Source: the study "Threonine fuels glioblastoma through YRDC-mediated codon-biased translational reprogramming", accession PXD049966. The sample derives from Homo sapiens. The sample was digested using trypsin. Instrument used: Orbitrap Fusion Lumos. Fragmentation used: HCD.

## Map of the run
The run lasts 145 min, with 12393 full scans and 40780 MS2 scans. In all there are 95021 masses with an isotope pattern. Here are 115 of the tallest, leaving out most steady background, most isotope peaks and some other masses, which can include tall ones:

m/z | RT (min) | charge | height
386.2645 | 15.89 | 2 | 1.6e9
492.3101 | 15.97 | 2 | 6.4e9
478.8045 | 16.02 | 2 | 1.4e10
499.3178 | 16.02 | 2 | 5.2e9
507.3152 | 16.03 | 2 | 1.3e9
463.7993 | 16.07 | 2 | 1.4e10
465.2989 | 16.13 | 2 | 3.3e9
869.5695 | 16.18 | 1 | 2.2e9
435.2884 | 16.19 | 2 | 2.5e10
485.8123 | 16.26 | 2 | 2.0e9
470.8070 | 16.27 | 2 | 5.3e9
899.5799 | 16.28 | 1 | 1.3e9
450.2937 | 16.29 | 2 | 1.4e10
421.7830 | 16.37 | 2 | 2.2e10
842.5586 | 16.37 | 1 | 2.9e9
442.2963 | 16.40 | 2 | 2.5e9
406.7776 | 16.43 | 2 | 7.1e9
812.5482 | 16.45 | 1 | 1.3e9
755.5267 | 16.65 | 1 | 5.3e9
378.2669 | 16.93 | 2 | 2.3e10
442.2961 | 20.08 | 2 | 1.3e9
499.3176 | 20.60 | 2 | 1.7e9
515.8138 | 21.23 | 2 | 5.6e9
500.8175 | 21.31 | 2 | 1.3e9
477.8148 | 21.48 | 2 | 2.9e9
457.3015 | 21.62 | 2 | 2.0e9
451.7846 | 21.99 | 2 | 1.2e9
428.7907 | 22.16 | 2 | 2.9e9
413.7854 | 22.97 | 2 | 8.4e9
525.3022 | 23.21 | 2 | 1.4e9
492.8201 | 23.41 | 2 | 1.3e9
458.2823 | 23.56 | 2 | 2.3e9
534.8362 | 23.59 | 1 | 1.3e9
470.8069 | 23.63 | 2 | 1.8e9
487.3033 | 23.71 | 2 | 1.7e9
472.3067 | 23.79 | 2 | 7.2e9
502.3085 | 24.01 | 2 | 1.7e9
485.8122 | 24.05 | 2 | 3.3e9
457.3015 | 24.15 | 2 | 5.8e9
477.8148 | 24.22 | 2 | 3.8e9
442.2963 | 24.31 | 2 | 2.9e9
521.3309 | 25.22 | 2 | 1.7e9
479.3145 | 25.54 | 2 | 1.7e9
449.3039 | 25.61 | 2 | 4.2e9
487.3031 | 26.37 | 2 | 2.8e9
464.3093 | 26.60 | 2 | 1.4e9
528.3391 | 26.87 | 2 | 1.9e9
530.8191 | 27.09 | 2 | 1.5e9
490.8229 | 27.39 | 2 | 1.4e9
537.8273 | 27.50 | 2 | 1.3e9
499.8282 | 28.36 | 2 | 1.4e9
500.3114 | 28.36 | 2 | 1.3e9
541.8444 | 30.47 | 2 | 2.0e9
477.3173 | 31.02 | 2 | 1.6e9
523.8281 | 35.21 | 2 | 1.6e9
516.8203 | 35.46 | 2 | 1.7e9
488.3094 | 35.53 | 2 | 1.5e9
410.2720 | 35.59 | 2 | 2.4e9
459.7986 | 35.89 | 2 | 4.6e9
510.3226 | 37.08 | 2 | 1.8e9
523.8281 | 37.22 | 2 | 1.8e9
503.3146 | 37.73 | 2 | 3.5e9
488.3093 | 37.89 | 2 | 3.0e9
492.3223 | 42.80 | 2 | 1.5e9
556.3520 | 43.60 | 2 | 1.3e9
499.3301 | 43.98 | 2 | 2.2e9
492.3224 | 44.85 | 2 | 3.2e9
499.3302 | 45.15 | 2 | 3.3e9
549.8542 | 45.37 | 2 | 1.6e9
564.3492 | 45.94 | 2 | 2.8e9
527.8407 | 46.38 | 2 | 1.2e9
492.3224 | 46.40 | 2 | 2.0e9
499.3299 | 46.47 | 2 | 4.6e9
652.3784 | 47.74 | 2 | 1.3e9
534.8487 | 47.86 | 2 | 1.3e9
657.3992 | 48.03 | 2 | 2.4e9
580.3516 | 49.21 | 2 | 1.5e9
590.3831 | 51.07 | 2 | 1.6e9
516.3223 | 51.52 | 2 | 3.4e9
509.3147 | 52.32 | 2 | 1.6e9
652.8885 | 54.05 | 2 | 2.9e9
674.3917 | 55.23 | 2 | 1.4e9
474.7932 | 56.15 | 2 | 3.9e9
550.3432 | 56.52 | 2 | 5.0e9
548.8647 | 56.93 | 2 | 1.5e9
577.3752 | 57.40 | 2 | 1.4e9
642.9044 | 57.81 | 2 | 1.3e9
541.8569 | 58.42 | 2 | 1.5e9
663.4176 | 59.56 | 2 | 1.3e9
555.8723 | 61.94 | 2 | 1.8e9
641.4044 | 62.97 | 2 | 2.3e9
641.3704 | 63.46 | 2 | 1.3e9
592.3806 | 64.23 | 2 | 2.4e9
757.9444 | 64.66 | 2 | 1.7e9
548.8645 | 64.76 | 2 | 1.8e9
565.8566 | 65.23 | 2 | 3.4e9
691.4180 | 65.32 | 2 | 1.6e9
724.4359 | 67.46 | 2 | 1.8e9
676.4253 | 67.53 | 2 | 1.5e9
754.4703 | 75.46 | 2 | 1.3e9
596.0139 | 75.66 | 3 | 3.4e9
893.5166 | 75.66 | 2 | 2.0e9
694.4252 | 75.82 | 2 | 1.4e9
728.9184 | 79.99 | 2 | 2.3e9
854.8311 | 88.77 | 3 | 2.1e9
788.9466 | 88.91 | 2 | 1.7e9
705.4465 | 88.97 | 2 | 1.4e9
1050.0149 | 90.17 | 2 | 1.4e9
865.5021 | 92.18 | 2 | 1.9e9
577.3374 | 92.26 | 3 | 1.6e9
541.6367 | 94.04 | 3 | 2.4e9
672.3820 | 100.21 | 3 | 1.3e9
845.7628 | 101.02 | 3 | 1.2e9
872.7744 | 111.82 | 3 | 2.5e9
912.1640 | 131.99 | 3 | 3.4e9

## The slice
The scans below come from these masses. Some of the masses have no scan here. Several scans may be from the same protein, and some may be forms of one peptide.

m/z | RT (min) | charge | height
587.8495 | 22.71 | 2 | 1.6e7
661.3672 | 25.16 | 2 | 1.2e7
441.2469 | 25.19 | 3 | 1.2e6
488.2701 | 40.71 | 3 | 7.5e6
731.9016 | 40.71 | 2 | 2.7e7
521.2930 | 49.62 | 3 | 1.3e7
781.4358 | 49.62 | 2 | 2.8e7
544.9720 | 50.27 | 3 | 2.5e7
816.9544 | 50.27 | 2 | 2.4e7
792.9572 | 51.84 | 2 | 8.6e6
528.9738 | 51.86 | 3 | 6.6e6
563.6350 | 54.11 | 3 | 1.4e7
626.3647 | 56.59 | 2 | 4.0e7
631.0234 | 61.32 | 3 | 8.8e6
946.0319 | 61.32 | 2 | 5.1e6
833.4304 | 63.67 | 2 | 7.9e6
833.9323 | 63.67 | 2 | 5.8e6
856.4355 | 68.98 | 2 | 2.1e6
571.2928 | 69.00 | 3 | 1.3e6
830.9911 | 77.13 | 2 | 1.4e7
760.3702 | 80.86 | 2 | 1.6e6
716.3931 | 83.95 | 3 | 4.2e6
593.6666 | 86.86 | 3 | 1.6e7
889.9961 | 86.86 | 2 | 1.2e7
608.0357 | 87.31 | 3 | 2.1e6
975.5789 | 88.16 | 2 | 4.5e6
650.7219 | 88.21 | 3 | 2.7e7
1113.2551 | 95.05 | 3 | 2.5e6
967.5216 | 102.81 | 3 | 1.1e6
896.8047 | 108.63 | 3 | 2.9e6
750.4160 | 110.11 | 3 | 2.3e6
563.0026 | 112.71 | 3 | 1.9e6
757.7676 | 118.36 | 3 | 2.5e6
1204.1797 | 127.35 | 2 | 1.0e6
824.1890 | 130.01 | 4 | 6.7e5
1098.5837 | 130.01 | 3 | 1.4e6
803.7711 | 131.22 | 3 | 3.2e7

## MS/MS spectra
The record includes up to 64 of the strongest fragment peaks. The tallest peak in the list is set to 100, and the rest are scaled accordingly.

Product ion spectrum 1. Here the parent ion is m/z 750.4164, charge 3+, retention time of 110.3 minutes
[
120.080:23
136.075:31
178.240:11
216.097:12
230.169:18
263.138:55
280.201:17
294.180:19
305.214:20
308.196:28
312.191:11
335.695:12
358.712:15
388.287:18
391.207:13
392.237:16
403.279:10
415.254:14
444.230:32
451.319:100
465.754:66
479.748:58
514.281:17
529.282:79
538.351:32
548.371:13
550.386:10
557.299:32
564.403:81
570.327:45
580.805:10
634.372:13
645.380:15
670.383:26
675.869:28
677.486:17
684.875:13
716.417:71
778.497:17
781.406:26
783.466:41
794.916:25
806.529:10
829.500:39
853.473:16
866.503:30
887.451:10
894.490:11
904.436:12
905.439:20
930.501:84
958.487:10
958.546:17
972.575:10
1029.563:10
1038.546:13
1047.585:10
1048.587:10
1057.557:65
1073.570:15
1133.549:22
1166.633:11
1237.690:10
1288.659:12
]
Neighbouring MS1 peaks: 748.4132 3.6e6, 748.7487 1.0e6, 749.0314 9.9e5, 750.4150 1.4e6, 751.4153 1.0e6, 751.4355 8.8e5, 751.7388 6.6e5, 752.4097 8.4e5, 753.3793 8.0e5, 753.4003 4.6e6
Matches:
#1 (tmtpro)-DTLM(ox)LSGFGSNEILK(tmtpro) (0.99)
Protein: TBC1 domain family member 17 (TBC1D17, Q9HA65)
Explained peaks: immonium F at 120.080, intact tag at 305.214, y1 at 451.319, y2 at 564.403, b3 at 634.372, y3 at 677.486, b4 at 781.406, y4 at 806.529, b5 at 894.490, b7 at 1038.546

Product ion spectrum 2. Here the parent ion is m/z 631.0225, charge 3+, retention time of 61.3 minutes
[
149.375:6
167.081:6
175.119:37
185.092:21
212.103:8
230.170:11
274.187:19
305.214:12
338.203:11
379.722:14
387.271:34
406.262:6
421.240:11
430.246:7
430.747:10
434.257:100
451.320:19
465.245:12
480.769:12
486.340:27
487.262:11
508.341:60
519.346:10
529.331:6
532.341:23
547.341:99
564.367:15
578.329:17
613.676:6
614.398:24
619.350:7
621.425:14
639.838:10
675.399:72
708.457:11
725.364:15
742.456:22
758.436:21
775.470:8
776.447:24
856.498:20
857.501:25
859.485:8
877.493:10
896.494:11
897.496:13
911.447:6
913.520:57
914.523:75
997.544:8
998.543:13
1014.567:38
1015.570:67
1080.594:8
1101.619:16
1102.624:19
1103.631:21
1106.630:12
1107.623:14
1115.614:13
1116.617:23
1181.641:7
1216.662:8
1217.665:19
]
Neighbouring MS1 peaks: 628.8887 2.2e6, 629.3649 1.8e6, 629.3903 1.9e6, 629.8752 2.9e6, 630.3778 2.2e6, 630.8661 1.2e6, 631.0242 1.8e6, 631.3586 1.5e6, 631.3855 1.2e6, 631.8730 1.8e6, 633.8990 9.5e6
Matches:
#1 (tmtpro)-EIQTTTGNQQVLVR (0.99)
Protein: Retinol dehydrogenase 11 (RDH11, Q8TC12)
Explained peaks: y1 at 175.119, y2 at 274.187, intact tag at 305.214, y3 at 387.271, a1 at 406.262, b1 at 434.257, y4 at 486.340, a2 at 519.346, b2-H2O at 529.331, b2 at 547.341, y5 at 614.398, b3 at 675.399, y6 at 742.456, b4-H2O at 758.436, b4 at 776.447, y7 at 856.498, b5-H2O at 859.485, b5 at 877.493, y8-NH3 at 896.494, y8 at 913.520, y9-NH3 at 997.544, y9 at 1014.567, y10 at 1115.614, y11 at 1216.662

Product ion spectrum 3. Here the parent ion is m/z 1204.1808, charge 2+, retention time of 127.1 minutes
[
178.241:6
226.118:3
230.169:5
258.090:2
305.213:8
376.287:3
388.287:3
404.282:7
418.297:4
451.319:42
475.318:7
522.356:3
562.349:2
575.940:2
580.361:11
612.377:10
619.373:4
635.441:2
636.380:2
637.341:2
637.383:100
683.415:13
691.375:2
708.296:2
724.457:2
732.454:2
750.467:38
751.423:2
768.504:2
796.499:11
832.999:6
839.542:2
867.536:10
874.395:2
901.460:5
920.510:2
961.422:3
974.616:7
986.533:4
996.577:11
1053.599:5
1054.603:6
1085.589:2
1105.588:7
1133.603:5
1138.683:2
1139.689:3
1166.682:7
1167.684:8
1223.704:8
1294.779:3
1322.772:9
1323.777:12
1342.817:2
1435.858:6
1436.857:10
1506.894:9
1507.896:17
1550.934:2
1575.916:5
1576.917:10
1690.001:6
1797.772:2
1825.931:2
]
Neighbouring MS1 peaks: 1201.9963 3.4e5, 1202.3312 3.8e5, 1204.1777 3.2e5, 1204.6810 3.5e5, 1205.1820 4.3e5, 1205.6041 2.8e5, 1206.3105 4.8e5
Matches:
#1 (tmtpro)-VAHALAEGLGVIAC(triox)IGEK(tmtpro) (0.90)
Protein: Triosephosphate isomerase (TPI1, P60174)
Explained peaks: intact tag at 305.213, a1 at 376.287, b1 at 404.282, y1 at 451.319, b2 at 475.318, y2-H2O at 562.349, y2 at 580.361, b3 at 612.377, y3-H2O at 619.373, y3 at 637.383, b4 at 683.415, y4-H2O at 732.454, y4 at 750.467, a5 at 768.504, b5 at 796.499, a6 at 839.542, b6 at 867.536, y5 at 901.460, b7 at 996.577, b8 at 1053.599, b8 M+1 at 1054.603, y7 at 1085.589, a9 at 1138.683, b9 at 1166.682, b9 M+1 at 1167.684, b10 at 1223.704, a11 at 1294.779, b11 at 1322.772, b11 M+1 at 1323.777, b12 at 1435.858, b13 at 1506.894, b13 M+1 at 1507.896

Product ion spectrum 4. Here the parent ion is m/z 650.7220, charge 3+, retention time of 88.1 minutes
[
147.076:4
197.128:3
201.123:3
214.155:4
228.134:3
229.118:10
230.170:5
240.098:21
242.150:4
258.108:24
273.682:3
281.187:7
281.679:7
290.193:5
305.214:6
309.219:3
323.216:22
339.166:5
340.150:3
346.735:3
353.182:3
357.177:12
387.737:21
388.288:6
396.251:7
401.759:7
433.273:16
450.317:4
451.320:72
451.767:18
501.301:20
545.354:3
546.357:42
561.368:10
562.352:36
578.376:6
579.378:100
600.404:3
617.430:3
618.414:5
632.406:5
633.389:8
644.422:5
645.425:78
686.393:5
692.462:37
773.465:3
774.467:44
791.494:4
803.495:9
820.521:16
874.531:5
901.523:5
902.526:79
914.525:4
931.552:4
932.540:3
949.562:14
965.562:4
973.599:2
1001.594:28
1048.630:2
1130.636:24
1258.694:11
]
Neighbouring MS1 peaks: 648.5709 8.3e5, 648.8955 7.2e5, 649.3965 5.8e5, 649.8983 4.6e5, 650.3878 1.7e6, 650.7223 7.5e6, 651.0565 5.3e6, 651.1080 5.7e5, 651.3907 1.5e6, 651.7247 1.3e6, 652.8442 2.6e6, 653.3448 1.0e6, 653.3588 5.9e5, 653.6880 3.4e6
Matches:
#1 (tmtpro)-QLVEQVEQIQK(tmtpro) (0.99)
Protein: Transmembrane emp24 domain-containing protein 9 (TMED9, Q9BVK6)
Explained peaks: int(VE-CO) at 201.123, int(QI-CO) at 214.155, int(QV) at 228.134, int(VE) at 229.118, int(EQ-H2O) at 240.098, int(QI) at 242.150, int(EQ) at 258.108, y2-NH3^2+ at 281.679, y2^2+ at 290.193, intact tag at 305.214, int(VEQ-H2O) at 339.166, y3^2+ at 346.735, int(VEQ) at 357.177, b1 at 433.273, y1 at 451.320, b2 at 546.357, y2-H2O at 561.368, y2-NH3 at 562.352, y2 at 579.378, a3 at 617.430, b3 at 645.425, y3 at 692.462, b4 at 774.467, y4-NH3 at 803.495, y4 at 820.521, a5 at 874.531, b5 at 902.526, y5-H2O at 931.552, y5-NH3 at 932.540, y5 at 949.562, a6 at 973.599, b6 at 1001.594, y6 at 1048.630, b7 at 1130.636, b8 at 1258.694

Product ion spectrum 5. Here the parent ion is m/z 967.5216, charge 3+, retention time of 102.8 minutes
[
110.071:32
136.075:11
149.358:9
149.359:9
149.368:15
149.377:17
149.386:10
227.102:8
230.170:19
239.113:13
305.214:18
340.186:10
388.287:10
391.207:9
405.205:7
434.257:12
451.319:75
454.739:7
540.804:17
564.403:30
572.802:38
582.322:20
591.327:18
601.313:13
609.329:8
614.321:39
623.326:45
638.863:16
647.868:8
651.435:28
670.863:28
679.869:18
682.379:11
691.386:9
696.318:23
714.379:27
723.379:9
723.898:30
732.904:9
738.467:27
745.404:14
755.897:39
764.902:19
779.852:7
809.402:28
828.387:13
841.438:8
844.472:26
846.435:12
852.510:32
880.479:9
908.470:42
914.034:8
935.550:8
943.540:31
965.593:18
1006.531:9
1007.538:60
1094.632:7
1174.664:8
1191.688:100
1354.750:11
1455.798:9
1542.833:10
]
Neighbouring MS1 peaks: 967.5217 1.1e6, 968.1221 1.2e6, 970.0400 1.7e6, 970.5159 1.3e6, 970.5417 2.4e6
Matches:
#1 (tmtpro)-EM(ox)DIVVHTLSTYPELNSSIK(tmtpro) (0.99)
Protein: Vacuolar protein sorting-associated protein 26B (VPS26B, Q4G0F5)
Explained peaks: immonium H at 110.071, immonium Y at 136.075, int(PE) at 227.102, int(HT) at 239.113, intact tag at 305.214, int(PEL) at 340.186, b1 at 434.257, y1 at 451.319, y2 at 564.403, b7^2+ at 572.802, b8-H2O^2+ at 614.321, b8^2+ at 623.326, y3 at 651.435, b9-H2O^2+ at 670.863, b9^2+ at 679.869, b3 at 696.318, b10-H2O^2+ at 714.379, b10^2+ at 723.379, y4 at 738.467, b4-CH4SO at 745.404, b11-H2O^2+ at 764.902, b4 at 809.402, b5-CH4SO at 844.472, b12-H2O^2+ at 846.435, y5 at 852.510, a5 at 880.479, b5 at 908.470, b6-CH4SO at 943.540, y6 at 965.593, b6 at 1007.538, y7 at 1094.632, y8-NH3 at 1174.664, y8 at 1191.688, y9 at 1354.750, y10 at 1455.798, y11 at 1542.833

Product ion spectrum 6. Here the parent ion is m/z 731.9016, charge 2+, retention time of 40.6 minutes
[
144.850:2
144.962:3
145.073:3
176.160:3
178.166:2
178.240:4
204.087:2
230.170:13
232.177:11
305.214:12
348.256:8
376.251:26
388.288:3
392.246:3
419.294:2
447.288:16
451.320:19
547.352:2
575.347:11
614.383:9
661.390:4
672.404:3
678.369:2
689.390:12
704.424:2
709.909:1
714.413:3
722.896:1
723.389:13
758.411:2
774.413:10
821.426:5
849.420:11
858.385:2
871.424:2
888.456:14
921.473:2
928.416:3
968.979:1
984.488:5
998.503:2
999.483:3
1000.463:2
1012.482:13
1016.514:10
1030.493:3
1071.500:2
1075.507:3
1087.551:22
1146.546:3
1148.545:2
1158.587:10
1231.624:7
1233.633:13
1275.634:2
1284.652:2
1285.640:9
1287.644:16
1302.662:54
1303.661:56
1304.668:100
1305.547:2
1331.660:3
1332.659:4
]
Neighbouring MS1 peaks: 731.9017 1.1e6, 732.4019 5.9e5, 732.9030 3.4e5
Matches:
#1 (tmtpro)-AAQNC(cam)YK(tmtpro) (0.99)
Protein: Triosephosphate isomerase (TPI1, P60174)
Explained peaks: intact tag at 305.214, a1 at 348.256, b1 at 376.251, a2 at 419.294, b2 at 447.288, y1 at 451.320, a3 at 547.352, b3 at 575.347, y2 at 614.383, a4 at 661.390, b4 at 689.390, prec-H2O^2+ at 722.896, prec-NH3^2+ at 723.389, y3 at 774.413, a5 at 821.426, b5 at 849.420, y4-NH3 at 871.424, y4 at 888.456, a6 at 984.488, y5-NH3 at 999.483, b6 at 1012.482, y5 at 1016.514, y6 at 1087.551

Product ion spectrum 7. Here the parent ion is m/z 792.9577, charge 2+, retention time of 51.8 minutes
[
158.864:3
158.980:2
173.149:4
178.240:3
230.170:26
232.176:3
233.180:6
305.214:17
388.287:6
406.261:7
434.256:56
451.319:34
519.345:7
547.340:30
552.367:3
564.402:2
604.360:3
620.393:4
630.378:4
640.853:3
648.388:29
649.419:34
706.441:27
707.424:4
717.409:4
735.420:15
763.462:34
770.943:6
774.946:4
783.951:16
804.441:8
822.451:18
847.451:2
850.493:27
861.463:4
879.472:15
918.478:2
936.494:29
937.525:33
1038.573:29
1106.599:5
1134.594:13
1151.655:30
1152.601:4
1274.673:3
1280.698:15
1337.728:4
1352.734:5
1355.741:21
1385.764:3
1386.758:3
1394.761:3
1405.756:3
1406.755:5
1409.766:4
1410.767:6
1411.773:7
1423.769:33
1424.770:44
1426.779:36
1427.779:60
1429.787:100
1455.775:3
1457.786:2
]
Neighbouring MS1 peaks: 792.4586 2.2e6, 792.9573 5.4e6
Matches:
#1 (tmtpro)-ELTSSGGPTK(tmtpro) (0.99)
Protein: Nucleoporin SEH1 (SEH1L, Q96EE3)
Explained peaks: intact tag at 305.214, a1 at 406.261, b1 at 434.256, y1 at 451.319, a2 at 519.345, b2 at 547.340, y2 at 552.367, a3 at 620.393, b3-H2O at 630.378, b3 at 648.388, y3 at 649.419, y4 at 706.441, a4 at 707.424, b4-H2O at 717.409, b4 at 735.420, y5 at 763.462, prec-H2O^2+ at 783.951, b5-H2O at 804.441, b5 at 822.451, y6 at 850.493, b6-H2O at 861.463, b6 at 879.472, b7-H2O at 918.478, b7 at 936.494, y7 at 937.525, y8 at 1038.573, a9 at 1106.599, b9 at 1134.594, y9 at 1151.655

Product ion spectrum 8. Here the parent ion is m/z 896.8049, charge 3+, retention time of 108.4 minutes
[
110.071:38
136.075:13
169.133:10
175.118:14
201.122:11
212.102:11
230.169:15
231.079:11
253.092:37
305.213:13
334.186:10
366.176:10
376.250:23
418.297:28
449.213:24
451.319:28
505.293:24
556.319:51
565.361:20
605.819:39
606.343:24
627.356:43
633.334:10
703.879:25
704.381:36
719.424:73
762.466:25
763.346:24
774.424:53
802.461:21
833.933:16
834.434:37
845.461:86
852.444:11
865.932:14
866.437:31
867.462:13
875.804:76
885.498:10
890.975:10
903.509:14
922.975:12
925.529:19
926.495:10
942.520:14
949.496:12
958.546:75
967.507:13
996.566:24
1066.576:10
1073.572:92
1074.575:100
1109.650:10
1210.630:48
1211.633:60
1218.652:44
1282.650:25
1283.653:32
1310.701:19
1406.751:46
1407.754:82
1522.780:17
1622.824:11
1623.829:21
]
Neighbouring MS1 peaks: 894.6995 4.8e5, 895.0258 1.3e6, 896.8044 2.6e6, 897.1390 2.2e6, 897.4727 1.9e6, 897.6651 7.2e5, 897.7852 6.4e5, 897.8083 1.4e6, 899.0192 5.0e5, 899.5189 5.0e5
Matches:
#1 (tmtpro)-AETLM(ox)TVTDPVHDIAFAPNLGR (0.99)
Protein: Nucleoporin SEH1 (SEH1L, Q96EE3)
Explained peaks: immonium H at 110.071, y1 at 175.118, int(TV) at 201.122, int(PN) at 212.102, int(HD) at 253.092, intact tag at 305.213, int(PVH) at 334.186, int(HDI) at 366.176, b1 at 376.250, int(DPVH) at 449.213, b2 at 505.293, y5 at 556.319, y11^2+ at 605.819, b3 at 606.343, y6 at 627.356, int(PVHDIA) at 633.334, y13^2+ at 703.879, y13^2+ M+1 at 704.381, b4 at 719.424, y7 at 774.424, b5-CH4SO at 802.461, y8 at 845.461, y16-H2O^2+ at 852.444, b13^2+ at 865.932, b6-CH4SO at 903.509, b6-H2O at 949.496, y9 at 958.546, b6 at 967.507, b7 at 1066.576, y10 at 1073.572, y10 M+1 at 1074.575, y11 at 1210.630, y11 M+1 at 1211.633, b9-CH4SO at 1218.652, b9 at 1282.650, b9 M+1 at 1283.653, y13 at 1406.751, y15 at 1622.824

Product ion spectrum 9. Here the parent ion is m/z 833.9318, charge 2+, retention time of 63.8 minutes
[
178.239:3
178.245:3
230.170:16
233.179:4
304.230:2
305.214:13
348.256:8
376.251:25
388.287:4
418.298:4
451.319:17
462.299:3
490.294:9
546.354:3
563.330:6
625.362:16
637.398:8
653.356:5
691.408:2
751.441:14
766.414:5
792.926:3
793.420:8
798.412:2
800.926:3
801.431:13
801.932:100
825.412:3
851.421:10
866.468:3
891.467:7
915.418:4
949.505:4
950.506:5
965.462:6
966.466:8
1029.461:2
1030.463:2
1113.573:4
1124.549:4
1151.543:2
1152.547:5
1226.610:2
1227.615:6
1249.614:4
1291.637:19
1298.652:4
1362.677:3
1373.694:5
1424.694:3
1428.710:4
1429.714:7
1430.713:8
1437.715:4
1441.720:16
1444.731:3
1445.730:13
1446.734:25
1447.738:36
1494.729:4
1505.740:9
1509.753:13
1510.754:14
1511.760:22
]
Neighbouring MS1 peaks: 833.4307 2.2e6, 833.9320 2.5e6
Matches:
#1 (tmtpro)-ANYM(ox)DNWK(tmtpro) selected as M+1 (0.99)
Protein: Nucleoporin SEH1 (SEH1L, Q96EE3)
Explained peaks: intact tag at 305.214, a1 at 348.256, b1 at 376.251, y1 at 451.319, a2 at 462.299, b2 at 490.294, a3 at 625.362, y2 at 637.398, b3 at 653.356, y3 at 751.441, prec-CH4SO^2+ at 801.431, prec-CH4SO^2+ M+1 at 801.932, b5-CH4SO at 851.421, y4 at 866.468, b5 at 915.418, y5-CH4SO at 949.505, y5-CH4SO M+1 at 950.506, b6-CH4SO at 965.462, b6-CH4SO M+1 at 966.466, b6 at 1029.461, b6 M+1 at 1030.463, b7-CH4SO at 1151.543, b7-CH4SO M+1 at 1152.547, y7-CH4SO at 1226.610, y7-CH4SO M+1 at 1227.615

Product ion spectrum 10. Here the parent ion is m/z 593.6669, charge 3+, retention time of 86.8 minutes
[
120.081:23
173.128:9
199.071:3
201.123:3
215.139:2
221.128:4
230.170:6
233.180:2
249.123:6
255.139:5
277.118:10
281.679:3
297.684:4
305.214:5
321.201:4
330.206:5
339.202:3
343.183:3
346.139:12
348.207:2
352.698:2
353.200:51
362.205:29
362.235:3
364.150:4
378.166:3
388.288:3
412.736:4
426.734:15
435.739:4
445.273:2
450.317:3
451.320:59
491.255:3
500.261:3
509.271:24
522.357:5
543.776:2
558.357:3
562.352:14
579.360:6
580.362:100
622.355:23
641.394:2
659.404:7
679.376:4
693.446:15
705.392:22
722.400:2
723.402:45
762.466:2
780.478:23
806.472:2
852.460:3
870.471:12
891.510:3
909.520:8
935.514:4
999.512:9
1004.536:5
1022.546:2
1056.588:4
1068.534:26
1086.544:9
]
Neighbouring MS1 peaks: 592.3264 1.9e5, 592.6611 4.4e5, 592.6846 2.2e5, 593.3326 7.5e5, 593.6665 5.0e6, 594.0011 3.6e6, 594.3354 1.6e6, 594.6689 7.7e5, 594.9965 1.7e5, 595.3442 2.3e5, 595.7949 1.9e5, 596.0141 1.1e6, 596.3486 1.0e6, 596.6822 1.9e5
Matches:
#1 (tmtpro)-GM(ox)ITFESIEK(tmtpro) (0.99)
Protein: Plasminogen receptor (KT) (PLGRKT, Q9HBL7)
Explained peaks: immonium F at 120.081, int(SI-CO) at 173.128, int(SI) at 201.123, int(IT) at 215.139, int(TF-CO) at 221.128, int(TF) at 249.123, int(FE) at 277.118, y2-H2O^2+ at 281.679, intact tag at 305.214, int(FES-H2O) at 346.139, int(ITF) at 362.205, b1 at 362.235, int(FES) at 364.150, int(TFE) at 378.166, b2-CH4SO at 445.273, y1 at 451.320, b2-H2O at 491.255, b2 at 509.271, b3-CH4SO at 558.357, y2-H2O at 562.352, y2 at 580.362, b3 at 622.355, b4-CH4SO at 659.404, y3 at 693.446, b4-H2O at 705.392, b4 at 723.402, y4-H2O at 762.466, y4 at 780.478, b5-CH4SO at 806.472, b5-H2O at 852.460, b5 at 870.471, y5-H2O at 891.510, y5 at 909.520, b6-CH4SO at 935.514, b6 at 999.512, b7-CH4SO at 1022.546, y6 at 1056.588, b7-H2O at 1068.534, b7 at 1086.544

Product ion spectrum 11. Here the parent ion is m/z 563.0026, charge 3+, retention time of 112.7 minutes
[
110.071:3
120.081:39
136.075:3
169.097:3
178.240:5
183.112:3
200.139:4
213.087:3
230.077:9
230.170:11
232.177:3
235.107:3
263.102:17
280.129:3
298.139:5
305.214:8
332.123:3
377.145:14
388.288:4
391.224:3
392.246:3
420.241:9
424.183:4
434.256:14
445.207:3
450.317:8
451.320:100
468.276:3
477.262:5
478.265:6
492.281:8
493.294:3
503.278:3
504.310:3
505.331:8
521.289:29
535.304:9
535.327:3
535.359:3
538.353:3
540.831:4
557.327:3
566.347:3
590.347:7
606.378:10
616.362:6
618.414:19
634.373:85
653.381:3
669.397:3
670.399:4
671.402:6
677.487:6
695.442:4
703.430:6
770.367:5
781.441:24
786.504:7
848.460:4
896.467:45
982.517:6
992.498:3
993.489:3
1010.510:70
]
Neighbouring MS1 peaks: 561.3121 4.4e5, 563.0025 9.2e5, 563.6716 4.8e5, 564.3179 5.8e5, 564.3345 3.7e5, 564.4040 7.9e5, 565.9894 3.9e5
Matches:
#1 (tmtpro)-DTIFDNILK(tmtpro) (0.99)
Protein: Guanine nucleotide-binding protein subunit alpha-12 (GNA12, Q03113)
Explained peaks: immonium F at 120.081, int(DN) at 230.077, int(FD-CO) at 235.107, int(FD) at 263.102, intact tag at 305.214, int(FDN) at 377.145, a1 at 392.246, b1 at 420.241, y1 at 451.320, a2 at 493.294, b2-H2O at 503.278, b2 at 521.289, prec-NH3^3+ at 557.327, a3 at 606.378, b3-H2O at 616.362, b3 at 634.373, y3 at 677.487, b4 at 781.441, b5 at 896.467, a6 at 982.517, b6-H2O at 992.498, b6-NH3 at 993.489, b6 at 1010.510

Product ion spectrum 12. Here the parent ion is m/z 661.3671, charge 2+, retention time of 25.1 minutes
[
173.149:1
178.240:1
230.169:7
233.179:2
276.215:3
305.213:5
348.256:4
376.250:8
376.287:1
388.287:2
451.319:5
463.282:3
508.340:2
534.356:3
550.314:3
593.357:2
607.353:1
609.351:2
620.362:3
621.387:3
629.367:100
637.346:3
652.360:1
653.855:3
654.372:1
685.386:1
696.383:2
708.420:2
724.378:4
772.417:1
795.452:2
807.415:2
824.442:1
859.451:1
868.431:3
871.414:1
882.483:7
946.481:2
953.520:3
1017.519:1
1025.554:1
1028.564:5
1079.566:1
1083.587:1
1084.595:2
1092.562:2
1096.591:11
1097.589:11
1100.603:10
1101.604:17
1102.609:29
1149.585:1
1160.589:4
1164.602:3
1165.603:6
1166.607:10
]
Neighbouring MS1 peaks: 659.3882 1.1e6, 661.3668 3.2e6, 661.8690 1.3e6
Matches:
#1 (tmtpro)-ASSSSM(ox)K(tmtpro) (0.90)
Protein: Sorting nexin-9 (SNX9, Q9Y5X1)
Explained peaks: intact tag at 305.213, a1 at 348.256, b1 at 376.250, y1 at 451.319, b2 at 463.282, y2-CH4SO at 534.356, b3 at 550.314, a4 at 609.351, y3-CH4SO at 621.387, prec-CH4SO^2+ at 629.367, b4 at 637.346, prec-H2O^2+ at 652.360, y3 at 685.386, a5 at 696.383, y4-CH4SO at 708.420, b5 at 724.378, y4 at 772.417, y5-CH4SO at 795.452, b6-CH4SO at 807.415, y5 at 859.451, b6 at 871.414, y6-CH4SO at 882.483, y6 at 946.481

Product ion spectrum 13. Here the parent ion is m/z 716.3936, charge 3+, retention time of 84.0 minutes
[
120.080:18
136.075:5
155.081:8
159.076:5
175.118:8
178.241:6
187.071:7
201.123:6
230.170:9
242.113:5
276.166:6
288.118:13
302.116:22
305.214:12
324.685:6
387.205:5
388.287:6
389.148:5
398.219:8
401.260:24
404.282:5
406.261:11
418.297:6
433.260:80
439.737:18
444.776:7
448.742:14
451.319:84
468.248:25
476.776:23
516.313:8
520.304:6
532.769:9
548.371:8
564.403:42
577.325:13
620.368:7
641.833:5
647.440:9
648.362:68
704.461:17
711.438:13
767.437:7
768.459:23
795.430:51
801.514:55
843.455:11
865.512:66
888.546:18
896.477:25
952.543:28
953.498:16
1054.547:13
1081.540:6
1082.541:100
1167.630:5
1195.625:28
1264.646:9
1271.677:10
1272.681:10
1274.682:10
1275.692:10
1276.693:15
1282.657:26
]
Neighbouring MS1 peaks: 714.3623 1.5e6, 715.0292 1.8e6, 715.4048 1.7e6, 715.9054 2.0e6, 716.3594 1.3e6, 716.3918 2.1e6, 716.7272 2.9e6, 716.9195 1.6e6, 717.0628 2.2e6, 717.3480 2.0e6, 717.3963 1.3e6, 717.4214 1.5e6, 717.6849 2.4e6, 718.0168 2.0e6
Matches:
#1 (tmtpro)-TNGAFTGEISPGM(ox)IK(tmtpro) (0.99)
Protein: Triosephosphate isomerase (TPI1, P60174)
Explained peaks: immonium F at 120.080, int(PG) at 155.081, int(TG) at 159.076, int(GE) at 187.071, int(IS) at 201.123, int(SPG) at 242.113, int(TGE) at 288.118, int(PGM(ox)) at 302.116, intact tag at 305.214, int(SPGM(ox)) at 389.148, y5-CH4SO^2+ at 401.260, b1 at 406.261, y5^2+ at 433.260, y6-CH4SO^2+ at 444.776, y1 at 451.319, y6^2+ at 476.776, b2 at 520.304, y2 at 564.403, b3 at 577.325, a4 at 620.368, y3-CH4SO at 647.440, b4 at 648.362, y4-CH4SO at 704.461, y3 at 711.438, a5 at 767.437, y4 at 768.459, b5 at 795.430, y5-CH4SO at 801.514, y5 at 865.512, y6-CH4SO at 888.546, b6 at 896.477, y6 at 952.543, b7 at 953.498, a8 at 1054.547, b8 at 1082.541, a9 at 1167.630, b9 at 1195.625, b10-H2O at 1264.646, b10 at 1282.657

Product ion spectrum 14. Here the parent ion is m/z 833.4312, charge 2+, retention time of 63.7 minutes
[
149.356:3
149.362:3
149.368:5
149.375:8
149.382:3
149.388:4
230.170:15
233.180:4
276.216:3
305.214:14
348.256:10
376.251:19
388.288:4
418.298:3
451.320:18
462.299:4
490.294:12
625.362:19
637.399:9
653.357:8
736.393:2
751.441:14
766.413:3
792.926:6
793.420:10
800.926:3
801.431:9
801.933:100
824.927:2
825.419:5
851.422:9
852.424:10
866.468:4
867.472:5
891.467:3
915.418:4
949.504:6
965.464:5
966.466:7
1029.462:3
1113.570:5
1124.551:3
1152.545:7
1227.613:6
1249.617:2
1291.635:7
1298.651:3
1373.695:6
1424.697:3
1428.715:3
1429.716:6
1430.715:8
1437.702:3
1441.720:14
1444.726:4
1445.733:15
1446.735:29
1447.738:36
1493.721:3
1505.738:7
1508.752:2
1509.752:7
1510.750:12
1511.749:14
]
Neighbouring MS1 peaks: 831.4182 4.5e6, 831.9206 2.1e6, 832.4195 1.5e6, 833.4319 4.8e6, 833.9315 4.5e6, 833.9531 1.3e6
Matches:
#1 (tmtpro)-ANYM(ox)DNWK(tmtpro) (0.99)
Protein: Nucleoporin SEH1 (SEH1L, Q96EE3)
Explained peaks: intact tag at 305.214, a1 at 348.256, b1 at 376.251, y1 at 451.320, a2 at 462.299, b2 at 490.294, a3 at 625.362, y2 at 637.399, b3 at 653.357, b4-CH4SO at 736.393, y3 at 751.441, prec-CH4SO^2+ at 801.431, b5-CH4SO at 851.422, b5-CH4SO M+1 at 852.424, y4 at 866.468, b5 at 915.418, y5-CH4SO at 949.504, b6-CH4SO at 965.464, b6 at 1029.462

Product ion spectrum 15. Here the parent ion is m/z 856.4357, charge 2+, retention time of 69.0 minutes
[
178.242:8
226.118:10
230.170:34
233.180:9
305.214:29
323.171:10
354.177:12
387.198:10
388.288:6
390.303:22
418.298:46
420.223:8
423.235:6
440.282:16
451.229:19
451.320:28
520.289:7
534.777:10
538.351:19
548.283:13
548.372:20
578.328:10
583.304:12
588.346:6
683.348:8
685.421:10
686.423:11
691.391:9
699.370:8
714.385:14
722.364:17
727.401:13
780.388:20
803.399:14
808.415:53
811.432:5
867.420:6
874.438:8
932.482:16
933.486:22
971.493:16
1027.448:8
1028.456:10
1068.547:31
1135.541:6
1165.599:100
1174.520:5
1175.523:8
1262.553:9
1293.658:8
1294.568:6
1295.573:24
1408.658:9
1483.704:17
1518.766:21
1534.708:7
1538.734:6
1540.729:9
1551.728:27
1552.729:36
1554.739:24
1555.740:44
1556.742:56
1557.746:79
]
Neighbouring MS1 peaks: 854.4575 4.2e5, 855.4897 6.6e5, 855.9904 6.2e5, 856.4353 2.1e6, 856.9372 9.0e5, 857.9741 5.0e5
Matches:
#1 (tmtpro)-LC(cam)SDSC(cam)FSK(tmtpro) (0.99)
Protein: Zinc finger MYM-type protein 3 (ZMYM3, Q14202)
Explained peaks: intact tag at 305.214, a1 at 390.303, b1 at 418.298, y1 at 451.320, y2 at 538.351, b2 at 578.328, y3 at 685.421, b4 at 780.388, b5 at 867.420, y5 at 932.482, b6 at 1027.448, b7 at 1174.520, b7 M+1 at 1175.523, y8 at 1294.568

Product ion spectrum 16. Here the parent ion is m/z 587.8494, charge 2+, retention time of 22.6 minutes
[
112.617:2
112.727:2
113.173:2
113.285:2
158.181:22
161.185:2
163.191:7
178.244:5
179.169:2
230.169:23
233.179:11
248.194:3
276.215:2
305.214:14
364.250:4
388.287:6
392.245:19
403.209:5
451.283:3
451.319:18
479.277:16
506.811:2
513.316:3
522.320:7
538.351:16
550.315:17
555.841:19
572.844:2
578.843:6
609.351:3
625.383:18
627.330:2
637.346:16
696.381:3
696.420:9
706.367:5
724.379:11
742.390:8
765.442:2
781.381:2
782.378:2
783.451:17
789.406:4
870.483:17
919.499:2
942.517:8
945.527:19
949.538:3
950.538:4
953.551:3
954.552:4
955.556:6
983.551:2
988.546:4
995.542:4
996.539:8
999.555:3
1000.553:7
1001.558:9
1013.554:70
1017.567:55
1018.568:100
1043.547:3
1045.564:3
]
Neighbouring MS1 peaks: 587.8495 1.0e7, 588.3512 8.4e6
Matches: unknown

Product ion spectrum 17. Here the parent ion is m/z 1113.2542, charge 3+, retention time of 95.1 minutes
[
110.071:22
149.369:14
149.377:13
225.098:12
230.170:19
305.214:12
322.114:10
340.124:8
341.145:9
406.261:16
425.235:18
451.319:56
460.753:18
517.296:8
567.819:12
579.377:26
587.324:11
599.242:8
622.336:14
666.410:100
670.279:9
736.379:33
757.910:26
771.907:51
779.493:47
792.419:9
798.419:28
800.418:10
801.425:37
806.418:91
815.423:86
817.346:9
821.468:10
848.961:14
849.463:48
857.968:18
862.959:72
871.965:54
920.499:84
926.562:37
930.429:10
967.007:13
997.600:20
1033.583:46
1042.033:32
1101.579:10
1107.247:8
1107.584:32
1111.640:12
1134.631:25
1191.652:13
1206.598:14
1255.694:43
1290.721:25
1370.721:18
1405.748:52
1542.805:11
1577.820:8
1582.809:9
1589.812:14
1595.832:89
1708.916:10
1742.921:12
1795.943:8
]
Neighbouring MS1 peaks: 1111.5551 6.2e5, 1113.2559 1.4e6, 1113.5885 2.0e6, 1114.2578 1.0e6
Matches:
#1 (tmtpro)-TSENLALTGVDHSLPQDGSNAFISQK(tmtpro) (0.99)
Protein: Cyclin-T1 (CCNT1, O60563)
Explained peaks: immonium H at 110.071, int(HS) at 225.098, intact tag at 305.214, int(DHS-H2O) at 322.114, int(DHS) at 340.124, int(PQD) at 341.145, b1 at 406.261, y1 at 451.319, y2 at 579.377, int(PQDGSN) at 599.242, b3 at 622.336, y3 at 666.410, b4 at 736.379, b12^2+ at 771.907, y4 at 779.493, y12^2+ at 798.419, b13-H2O^2+ at 806.418, b13^2+ at 815.423, a5 at 821.468, b5 at 849.463, b14-H2O^2+ at 862.959, b14^2+ at 871.965, b6 at 920.499, y5 at 926.562, y15^2+ at 967.007, y6 at 997.600, b7 at 1033.583, b17^2+ at 1042.033, prec-H2O^3+ at 1107.247, prec-NH3^3+ at 1107.584, y7 at 1111.640, b8 at 1134.631, b9 at 1191.652, b21^2+ at 1206.598, y9 at 1255.694, b10 at 1290.721, y10 at 1370.721, b11 at 1405.748, b12 at 1542.805, y12-H2O at 1577.820, y12 at 1595.832, y13 at 1708.916, b14 at 1742.921, y14 at 1795.943

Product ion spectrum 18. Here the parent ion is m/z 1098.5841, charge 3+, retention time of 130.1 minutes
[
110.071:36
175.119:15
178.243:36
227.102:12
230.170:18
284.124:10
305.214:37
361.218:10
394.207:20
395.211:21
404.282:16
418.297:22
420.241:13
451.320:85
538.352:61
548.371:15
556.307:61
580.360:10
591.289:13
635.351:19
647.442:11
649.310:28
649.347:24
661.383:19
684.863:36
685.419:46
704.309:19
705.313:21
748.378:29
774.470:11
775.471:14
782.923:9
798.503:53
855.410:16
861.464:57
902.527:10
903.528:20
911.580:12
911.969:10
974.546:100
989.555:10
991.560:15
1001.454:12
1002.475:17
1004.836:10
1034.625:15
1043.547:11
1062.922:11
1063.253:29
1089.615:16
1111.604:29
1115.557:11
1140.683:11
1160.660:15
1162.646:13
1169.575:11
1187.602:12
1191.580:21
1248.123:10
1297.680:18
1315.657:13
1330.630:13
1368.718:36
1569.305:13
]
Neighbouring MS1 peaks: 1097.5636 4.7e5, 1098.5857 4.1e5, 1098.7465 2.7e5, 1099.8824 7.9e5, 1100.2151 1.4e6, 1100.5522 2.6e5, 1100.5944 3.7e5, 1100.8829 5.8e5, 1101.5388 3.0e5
Matches:
#1 (tmtpro)-DNDVLLHWAPVEEAGDSTQILFSK(tmtpro) selected as M+1 (0.99)
Protein: TBC1 domain family member 17 (TBC1D17, Q9HA65)
Explained peaks: immonium H at 110.071, intact tag at 305.214, b1 at 420.241, y1 at 451.320, y2 at 538.352, b7^2+ at 556.307, b3 at 649.310, b8^2+ at 649.347, b9^2+ at 684.863, y3 at 685.419, b4 at 748.378, b11^2+ at 782.923, y4 at 798.503, b5 at 861.464, y5 at 911.580, b13^2+ at 911.969, b6 at 974.546, b7 at 1111.604, y7 at 1140.683, b19^2+ at 1191.580, b20^2+ at 1248.123, b8 at 1297.680, b9 at 1368.718

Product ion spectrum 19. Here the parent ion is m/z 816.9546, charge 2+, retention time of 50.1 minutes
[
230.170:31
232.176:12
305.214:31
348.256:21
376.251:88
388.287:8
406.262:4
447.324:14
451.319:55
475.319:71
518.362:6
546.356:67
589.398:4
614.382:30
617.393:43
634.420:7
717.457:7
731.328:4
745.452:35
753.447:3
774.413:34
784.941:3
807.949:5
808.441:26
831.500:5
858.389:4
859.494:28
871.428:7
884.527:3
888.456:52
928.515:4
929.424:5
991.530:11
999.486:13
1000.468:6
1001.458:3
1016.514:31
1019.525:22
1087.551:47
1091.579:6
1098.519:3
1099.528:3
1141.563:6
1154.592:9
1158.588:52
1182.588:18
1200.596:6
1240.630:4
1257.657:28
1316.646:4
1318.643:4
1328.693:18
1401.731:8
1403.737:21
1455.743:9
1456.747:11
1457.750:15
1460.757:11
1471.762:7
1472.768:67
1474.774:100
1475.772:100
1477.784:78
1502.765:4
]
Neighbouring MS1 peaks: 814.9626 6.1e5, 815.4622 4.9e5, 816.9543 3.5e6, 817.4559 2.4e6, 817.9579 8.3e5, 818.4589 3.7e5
Relative to scan 6, this peptide measures about 170.11 Da heavier. The peaks in common include scan 6's b1, y1, y2, y3, y4, y5 and y6. Moved by the same mass: scan 6's b2 to 617.393 (b4 here), b3 to 745.452 (b5 here), b4 to 859.494 (b6 here), b5 to 1019.525 (b7 here), b6 to 1182.588 (b8 here).
Matches:
#1 (tmtpro)-AVAAQNC(cam)YK(tmtpro) (0.99)
Protein: Triosephosphate isomerase (TPI1, P60174)
Explained peaks: intact tag at 305.214, a1 at 348.256, b1 at 376.251, a2 at 447.324, y1 at 451.319, b2 at 475.319, a3 at 518.362, b3 at 546.356, a4 at 589.398, y2 at 614.382, b4 at 617.393, a5 at 717.457, b5 at 745.452, y3 at 774.413, prec-H2O^2+ at 807.949, prec-NH3^2+ at 808.441, a6 at 831.500, b6 at 859.494, y4-NH3 at 871.428, y4 at 888.456, a7 at 991.530, y5-NH3 at 999.486, y5 at 1016.514, b7 at 1019.525, y6 at 1087.551, y7-NH3 at 1141.563, a8 at 1154.592, y7 at 1158.588, b8 at 1182.588, y8-NH3 at 1240.630, y8 at 1257.657

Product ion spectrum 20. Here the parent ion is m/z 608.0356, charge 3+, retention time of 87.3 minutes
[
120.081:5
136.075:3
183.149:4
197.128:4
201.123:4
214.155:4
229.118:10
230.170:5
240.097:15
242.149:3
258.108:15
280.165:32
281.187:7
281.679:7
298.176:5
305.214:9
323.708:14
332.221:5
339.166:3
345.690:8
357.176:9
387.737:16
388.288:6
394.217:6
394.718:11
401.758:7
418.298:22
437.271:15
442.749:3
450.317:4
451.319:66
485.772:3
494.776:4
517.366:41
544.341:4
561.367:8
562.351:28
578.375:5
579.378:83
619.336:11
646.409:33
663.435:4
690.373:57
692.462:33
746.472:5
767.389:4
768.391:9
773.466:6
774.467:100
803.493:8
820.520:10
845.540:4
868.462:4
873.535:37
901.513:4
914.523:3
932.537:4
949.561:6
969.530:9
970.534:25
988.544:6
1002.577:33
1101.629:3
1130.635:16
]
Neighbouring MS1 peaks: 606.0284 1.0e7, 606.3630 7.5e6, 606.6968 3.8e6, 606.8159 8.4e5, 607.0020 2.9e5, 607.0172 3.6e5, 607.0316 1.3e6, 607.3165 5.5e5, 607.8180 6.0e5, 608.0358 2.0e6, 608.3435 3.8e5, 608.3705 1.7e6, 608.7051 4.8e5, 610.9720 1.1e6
Compared with scan 4, this peptide measures about 128.06 Da lighter. The peaks in common include that scan's y1, y2, y3, y4 and y5. Moved by the same mass: that scan's b2 to 418.298 (b1 here), b3 to 517.366 (b2 here), b4 to 646.409 (b3 here), b5 to 774.467 (b4 here), b6 to 873.535 (b5 here).
Matches:
#1 (tmtpro)-LVEQVEQIQK(tmtpro) (0.99)
Protein: Transmembrane emp24 domain-containing protein 9 (TMED9, Q9BVK6)
Explained peaks: int(VE-CO) at 201.123, int(QI-CO) at 214.155, int(VE) at 229.118, int(EQ-H2O) at 240.097, int(QI) at 242.149, int(EQ) at 258.108, y2-NH3^2+ at 281.679, intact tag at 305.214, int(VEQ-H2O) at 339.166, int(VEQ) at 357.176, b1 at 418.298, y1 at 451.319, b2 at 517.366, y2-H2O at 561.367, y2-NH3 at 562.351, y2 at 579.378, b3 at 646.409, y3 at 692.462, a4 at 746.472, b4 at 774.467, y4-NH3 at 803.493, y4 at 820.520, a5 at 845.540, b5 at 873.535, y5-NH3 at 932.537, y5 at 949.561, b6 at 1002.577, b7 at 1130.635

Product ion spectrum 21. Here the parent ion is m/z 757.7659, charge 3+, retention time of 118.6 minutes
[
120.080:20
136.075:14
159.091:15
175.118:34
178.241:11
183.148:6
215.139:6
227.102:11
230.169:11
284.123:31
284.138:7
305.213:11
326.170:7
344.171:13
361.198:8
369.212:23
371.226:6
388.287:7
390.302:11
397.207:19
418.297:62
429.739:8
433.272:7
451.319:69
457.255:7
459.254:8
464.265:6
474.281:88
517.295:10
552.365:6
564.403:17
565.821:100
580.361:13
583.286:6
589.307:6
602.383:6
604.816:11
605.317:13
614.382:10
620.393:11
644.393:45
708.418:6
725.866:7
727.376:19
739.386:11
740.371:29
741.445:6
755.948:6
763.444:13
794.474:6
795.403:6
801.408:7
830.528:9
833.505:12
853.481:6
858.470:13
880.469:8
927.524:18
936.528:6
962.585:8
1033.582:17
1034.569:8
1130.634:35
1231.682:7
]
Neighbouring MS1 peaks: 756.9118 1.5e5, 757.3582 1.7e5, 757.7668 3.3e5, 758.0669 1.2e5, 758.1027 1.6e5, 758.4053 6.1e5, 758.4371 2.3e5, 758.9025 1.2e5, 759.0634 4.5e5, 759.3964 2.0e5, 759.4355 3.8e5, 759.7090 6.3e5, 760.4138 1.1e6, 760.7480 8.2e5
Matches:
#1 (tmtpro)-IPEPWITPPDLQEK(tmtpro) (0.99)
Protein: Zinc finger protein RFP (TRIM27, P14373)
Explained peaks: immonium W at 159.091, int(IT) at 215.139, int(PE) at 227.102, int(PW) at 284.138, intact tag at 305.213, int(PDL) at 326.170, a1 at 390.302, b1 at 418.297, y1 at 451.319, y6^2+ at 517.295, y7^2+ at 565.821, y2 at 580.361, b3 at 644.393, y3 at 708.418, b4 at 741.445, b5 at 927.524, y5 at 936.528, y6 at 1033.582, y7 at 1130.634, y8 at 1231.682

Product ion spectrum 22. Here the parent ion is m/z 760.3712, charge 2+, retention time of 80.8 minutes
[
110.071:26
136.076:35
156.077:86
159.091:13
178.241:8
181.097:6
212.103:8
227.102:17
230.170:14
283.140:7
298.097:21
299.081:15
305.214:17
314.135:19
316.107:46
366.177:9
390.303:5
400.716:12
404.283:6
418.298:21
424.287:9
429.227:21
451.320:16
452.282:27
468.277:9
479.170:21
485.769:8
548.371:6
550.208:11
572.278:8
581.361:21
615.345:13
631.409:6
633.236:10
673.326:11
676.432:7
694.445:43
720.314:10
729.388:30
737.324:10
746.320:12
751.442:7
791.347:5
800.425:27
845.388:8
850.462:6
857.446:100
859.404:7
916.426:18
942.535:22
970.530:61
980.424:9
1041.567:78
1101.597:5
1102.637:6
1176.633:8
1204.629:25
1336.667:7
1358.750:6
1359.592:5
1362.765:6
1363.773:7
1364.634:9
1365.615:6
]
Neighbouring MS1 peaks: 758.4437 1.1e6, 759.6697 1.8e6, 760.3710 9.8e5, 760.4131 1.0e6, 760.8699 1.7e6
Matches:
#1 (tmtpro)-FYNAGLAYC(cam)H (0.99)
Protein: Retinol dehydrogenase 11 (RDH11, Q8TC12)
Explained peaks: immonium H at 110.071, immonium Y at 136.076, y1 at 156.077, y2-H2O at 298.097, intact tag at 305.214, y2 at 316.107, a1 at 424.287, b1 at 452.282, y3 at 479.170, y4 at 550.208, b2 at 615.345, y6 at 720.314, b3 at 729.388, y7 at 791.347, b4 at 800.425, b5 at 857.446, a6 at 942.535, b6 at 970.530, b7 at 1041.567, a8 at 1176.633, b8 at 1204.629

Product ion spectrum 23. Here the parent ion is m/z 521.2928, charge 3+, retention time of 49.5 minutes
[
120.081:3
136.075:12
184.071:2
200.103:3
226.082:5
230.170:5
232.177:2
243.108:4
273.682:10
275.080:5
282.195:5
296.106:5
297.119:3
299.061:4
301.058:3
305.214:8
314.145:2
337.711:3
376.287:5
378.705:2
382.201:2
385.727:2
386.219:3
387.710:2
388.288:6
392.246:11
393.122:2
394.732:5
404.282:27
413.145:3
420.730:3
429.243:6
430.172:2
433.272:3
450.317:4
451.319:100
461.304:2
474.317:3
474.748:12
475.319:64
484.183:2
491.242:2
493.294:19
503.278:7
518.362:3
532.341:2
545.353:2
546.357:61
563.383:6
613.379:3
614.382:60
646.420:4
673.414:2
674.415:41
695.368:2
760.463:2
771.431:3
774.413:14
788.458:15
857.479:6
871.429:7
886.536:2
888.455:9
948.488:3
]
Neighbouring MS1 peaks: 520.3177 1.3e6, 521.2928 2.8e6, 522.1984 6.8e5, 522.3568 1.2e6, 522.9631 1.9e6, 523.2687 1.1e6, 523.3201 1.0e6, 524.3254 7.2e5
Relative to scan 19, the neutral mass is about 71.04 Da lighter. The peaks in common include scan 19's y1, y2, y3 and y4. Shifted by that mass: scan 19's b2 to 404.282 (b1 here), b3 to 475.319 (b2 here), b4 to 546.357 (b3 here), b5 to 674.415 (b4 here), b6 to 788.458 (b5 here).
Matches:
#1 (tmtpro)-VAAQNC(cam)YK(tmtpro) (0.99)
Protein: Triosephosphate isomerase (TPI1, P60174)
Explained peaks: immonium Y at 136.075, int(AQ) at 200.103, int(QN) at 243.108, int(NC(cam)) at 275.080, intact tag at 305.214, int(AQN) at 314.145, a1 at 376.287, y3^2+ at 387.710, b1 at 404.282, y1 at 451.319, b2 at 475.319, a3 at 518.362, b3 at 546.357, y2 at 614.382, a4 at 646.420, b4 at 674.415, a5 at 760.463, b5-NH3 at 771.431, y3 at 774.413, b5 at 788.458, y4-NH3 at 871.429, y4 at 888.455, b6 at 948.488

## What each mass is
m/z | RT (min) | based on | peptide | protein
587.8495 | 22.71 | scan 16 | not assigned | -
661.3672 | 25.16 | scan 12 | (tmtpro)-ASSSSM(ox)K(tmtpro) | SNX9
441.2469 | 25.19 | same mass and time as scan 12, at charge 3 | (tmtpro)-ASSSSM(ox)K(tmtpro) | SNX9
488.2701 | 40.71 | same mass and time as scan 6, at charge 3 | (tmtpro)-AAQNC(cam)YK(tmtpro) | TPI1
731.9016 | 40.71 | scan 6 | (tmtpro)-AAQNC(cam)YK(tmtpro) | TPI1
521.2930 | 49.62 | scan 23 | (tmtpro)-VAAQNC(cam)YK(tmtpro) | TPI1
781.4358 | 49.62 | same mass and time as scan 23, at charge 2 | (tmtpro)-VAAQNC(cam)YK(tmtpro) | TPI1
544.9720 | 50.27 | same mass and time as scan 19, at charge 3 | (tmtpro)-AVAAQNC(cam)YK(tmtpro) | TPI1
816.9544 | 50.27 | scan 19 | (tmtpro)-AVAAQNC(cam)YK(tmtpro) | TPI1
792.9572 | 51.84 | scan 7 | (tmtpro)-ELTSSGGPTK(tmtpro) | SEH1L
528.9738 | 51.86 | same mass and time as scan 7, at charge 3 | (tmtpro)-ELTSSGGPTK(tmtpro) | SEH1L
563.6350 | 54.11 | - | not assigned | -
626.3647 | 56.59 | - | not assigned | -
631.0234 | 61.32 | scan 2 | (tmtpro)-EIQTTTGNQQVLVR | RDH11
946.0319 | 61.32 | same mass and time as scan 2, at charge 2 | (tmtpro)-EIQTTTGNQQVLVR | RDH11
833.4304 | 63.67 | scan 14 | (tmtpro)-ANYM(ox)DNWK(tmtpro) | SEH1L
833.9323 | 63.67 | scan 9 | (tmtpro)-ANYM(ox)DNWK(tmtpro) selected as M+1 | SEH1L
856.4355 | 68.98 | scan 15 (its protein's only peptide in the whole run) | (tmtpro)-LC(cam)SDSC(cam)FSK(tmtpro) | ZMYM3 (rests on one peptide)
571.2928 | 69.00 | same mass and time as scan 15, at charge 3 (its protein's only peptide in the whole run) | (tmtpro)-LC(cam)SDSC(cam)FSK(tmtpro) | ZMYM3 (rests on one peptide)
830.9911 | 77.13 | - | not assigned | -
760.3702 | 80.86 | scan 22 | (tmtpro)-FYNAGLAYC(cam)H | RDH11
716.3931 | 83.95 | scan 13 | (tmtpro)-TNGAFTGEISPGM(ox)IK(tmtpro) | TPI1
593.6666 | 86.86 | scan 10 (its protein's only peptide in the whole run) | (tmtpro)-GM(ox)ITFESIEK(tmtpro) | PLGRKT (rests on one peptide)
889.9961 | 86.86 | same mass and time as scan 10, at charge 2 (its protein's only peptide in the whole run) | (tmtpro)-GM(ox)ITFESIEK(tmtpro) | PLGRKT (rests on one peptide)
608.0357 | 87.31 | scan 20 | (tmtpro)-LVEQVEQIQK(tmtpro) | TMED9
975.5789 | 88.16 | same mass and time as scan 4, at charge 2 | (tmtpro)-QLVEQVEQIQK(tmtpro) | TMED9
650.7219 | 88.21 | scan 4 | (tmtpro)-QLVEQVEQIQK(tmtpro) | TMED9
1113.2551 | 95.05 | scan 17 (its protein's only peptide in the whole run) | (tmtpro)-TSENLALTGVDHSLPQDGSNAFISQK(tmtpro) | CCNT1 (rests on one peptide)
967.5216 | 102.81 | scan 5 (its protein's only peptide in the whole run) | (tmtpro)-EM(ox)DIVVHTLSTYPELNSSIK(tmtpro) | VPS26B (rests on one peptide)
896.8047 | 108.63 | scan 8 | (tmtpro)-AETLM(ox)TVTDPVHDIAFAPNLGR | SEH1L
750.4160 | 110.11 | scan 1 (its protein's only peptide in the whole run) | (tmtpro)-DTLM(ox)LSGFGSNEILK(tmtpro) | TBC1D17 (rests on one peptide)
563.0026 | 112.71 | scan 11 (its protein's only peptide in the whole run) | (tmtpro)-DTIFDNILK(tmtpro) | GNA12 (rests on one peptide)
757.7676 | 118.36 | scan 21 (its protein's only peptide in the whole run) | (tmtpro)-IPEPWITPPDLQEK(tmtpro) | TRIM27 (rests on one peptide)
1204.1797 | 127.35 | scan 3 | (tmtpro)-VAHALAEGLGVIAC(triox)IGEK(tmtpro) | TPI1
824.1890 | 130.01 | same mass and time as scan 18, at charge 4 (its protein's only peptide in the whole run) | (tmtpro)-DNDVLLHWAPVEEAGDSTQILFSK(tmtpro) selected as M+1 | TBC1D17 (rests on one peptide)
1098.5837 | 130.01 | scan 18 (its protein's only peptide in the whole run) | (tmtpro)-DNDVLLHWAPVEEAGDSTQILFSK(tmtpro) selected as M+1 | TBC1D17 (rests on one peptide)
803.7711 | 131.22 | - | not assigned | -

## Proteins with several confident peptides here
- Scans 1 and 18: 2 peptides of TBC1 domain family member 17 (TBC1D17, Q9HA65). These scans cover residues 41-64 and 539-553 of its 648 residues.
- Scans 2 and 22: 2 peptides of Retinol dehydrogenase 11 (RDH11, Q8TC12). These scans cover residues 84-97 and 195-204 of its 318 residues.
- Scans 3, 6, 13, 19 and 23: 5 peptides of Triosephosphate isomerase (TPI1, P60174). These scans cover residues 61-69, 71-85 and 114-131 of its 249 residues.
- Scans 4 and 20: 2 peptides of Transmembrane emp24 domain-containing protein 9 (TMED9, Q9BVK6). These scans cover residues 170-180 of its 235 residues.
- Scans 7, 8, 9 and 14: 3 peptides of Nucleoporin SEH1 (SEH1L, Q96EE3). These scans cover residues 212-233, 256-265 and 307-314 of its 360 residues.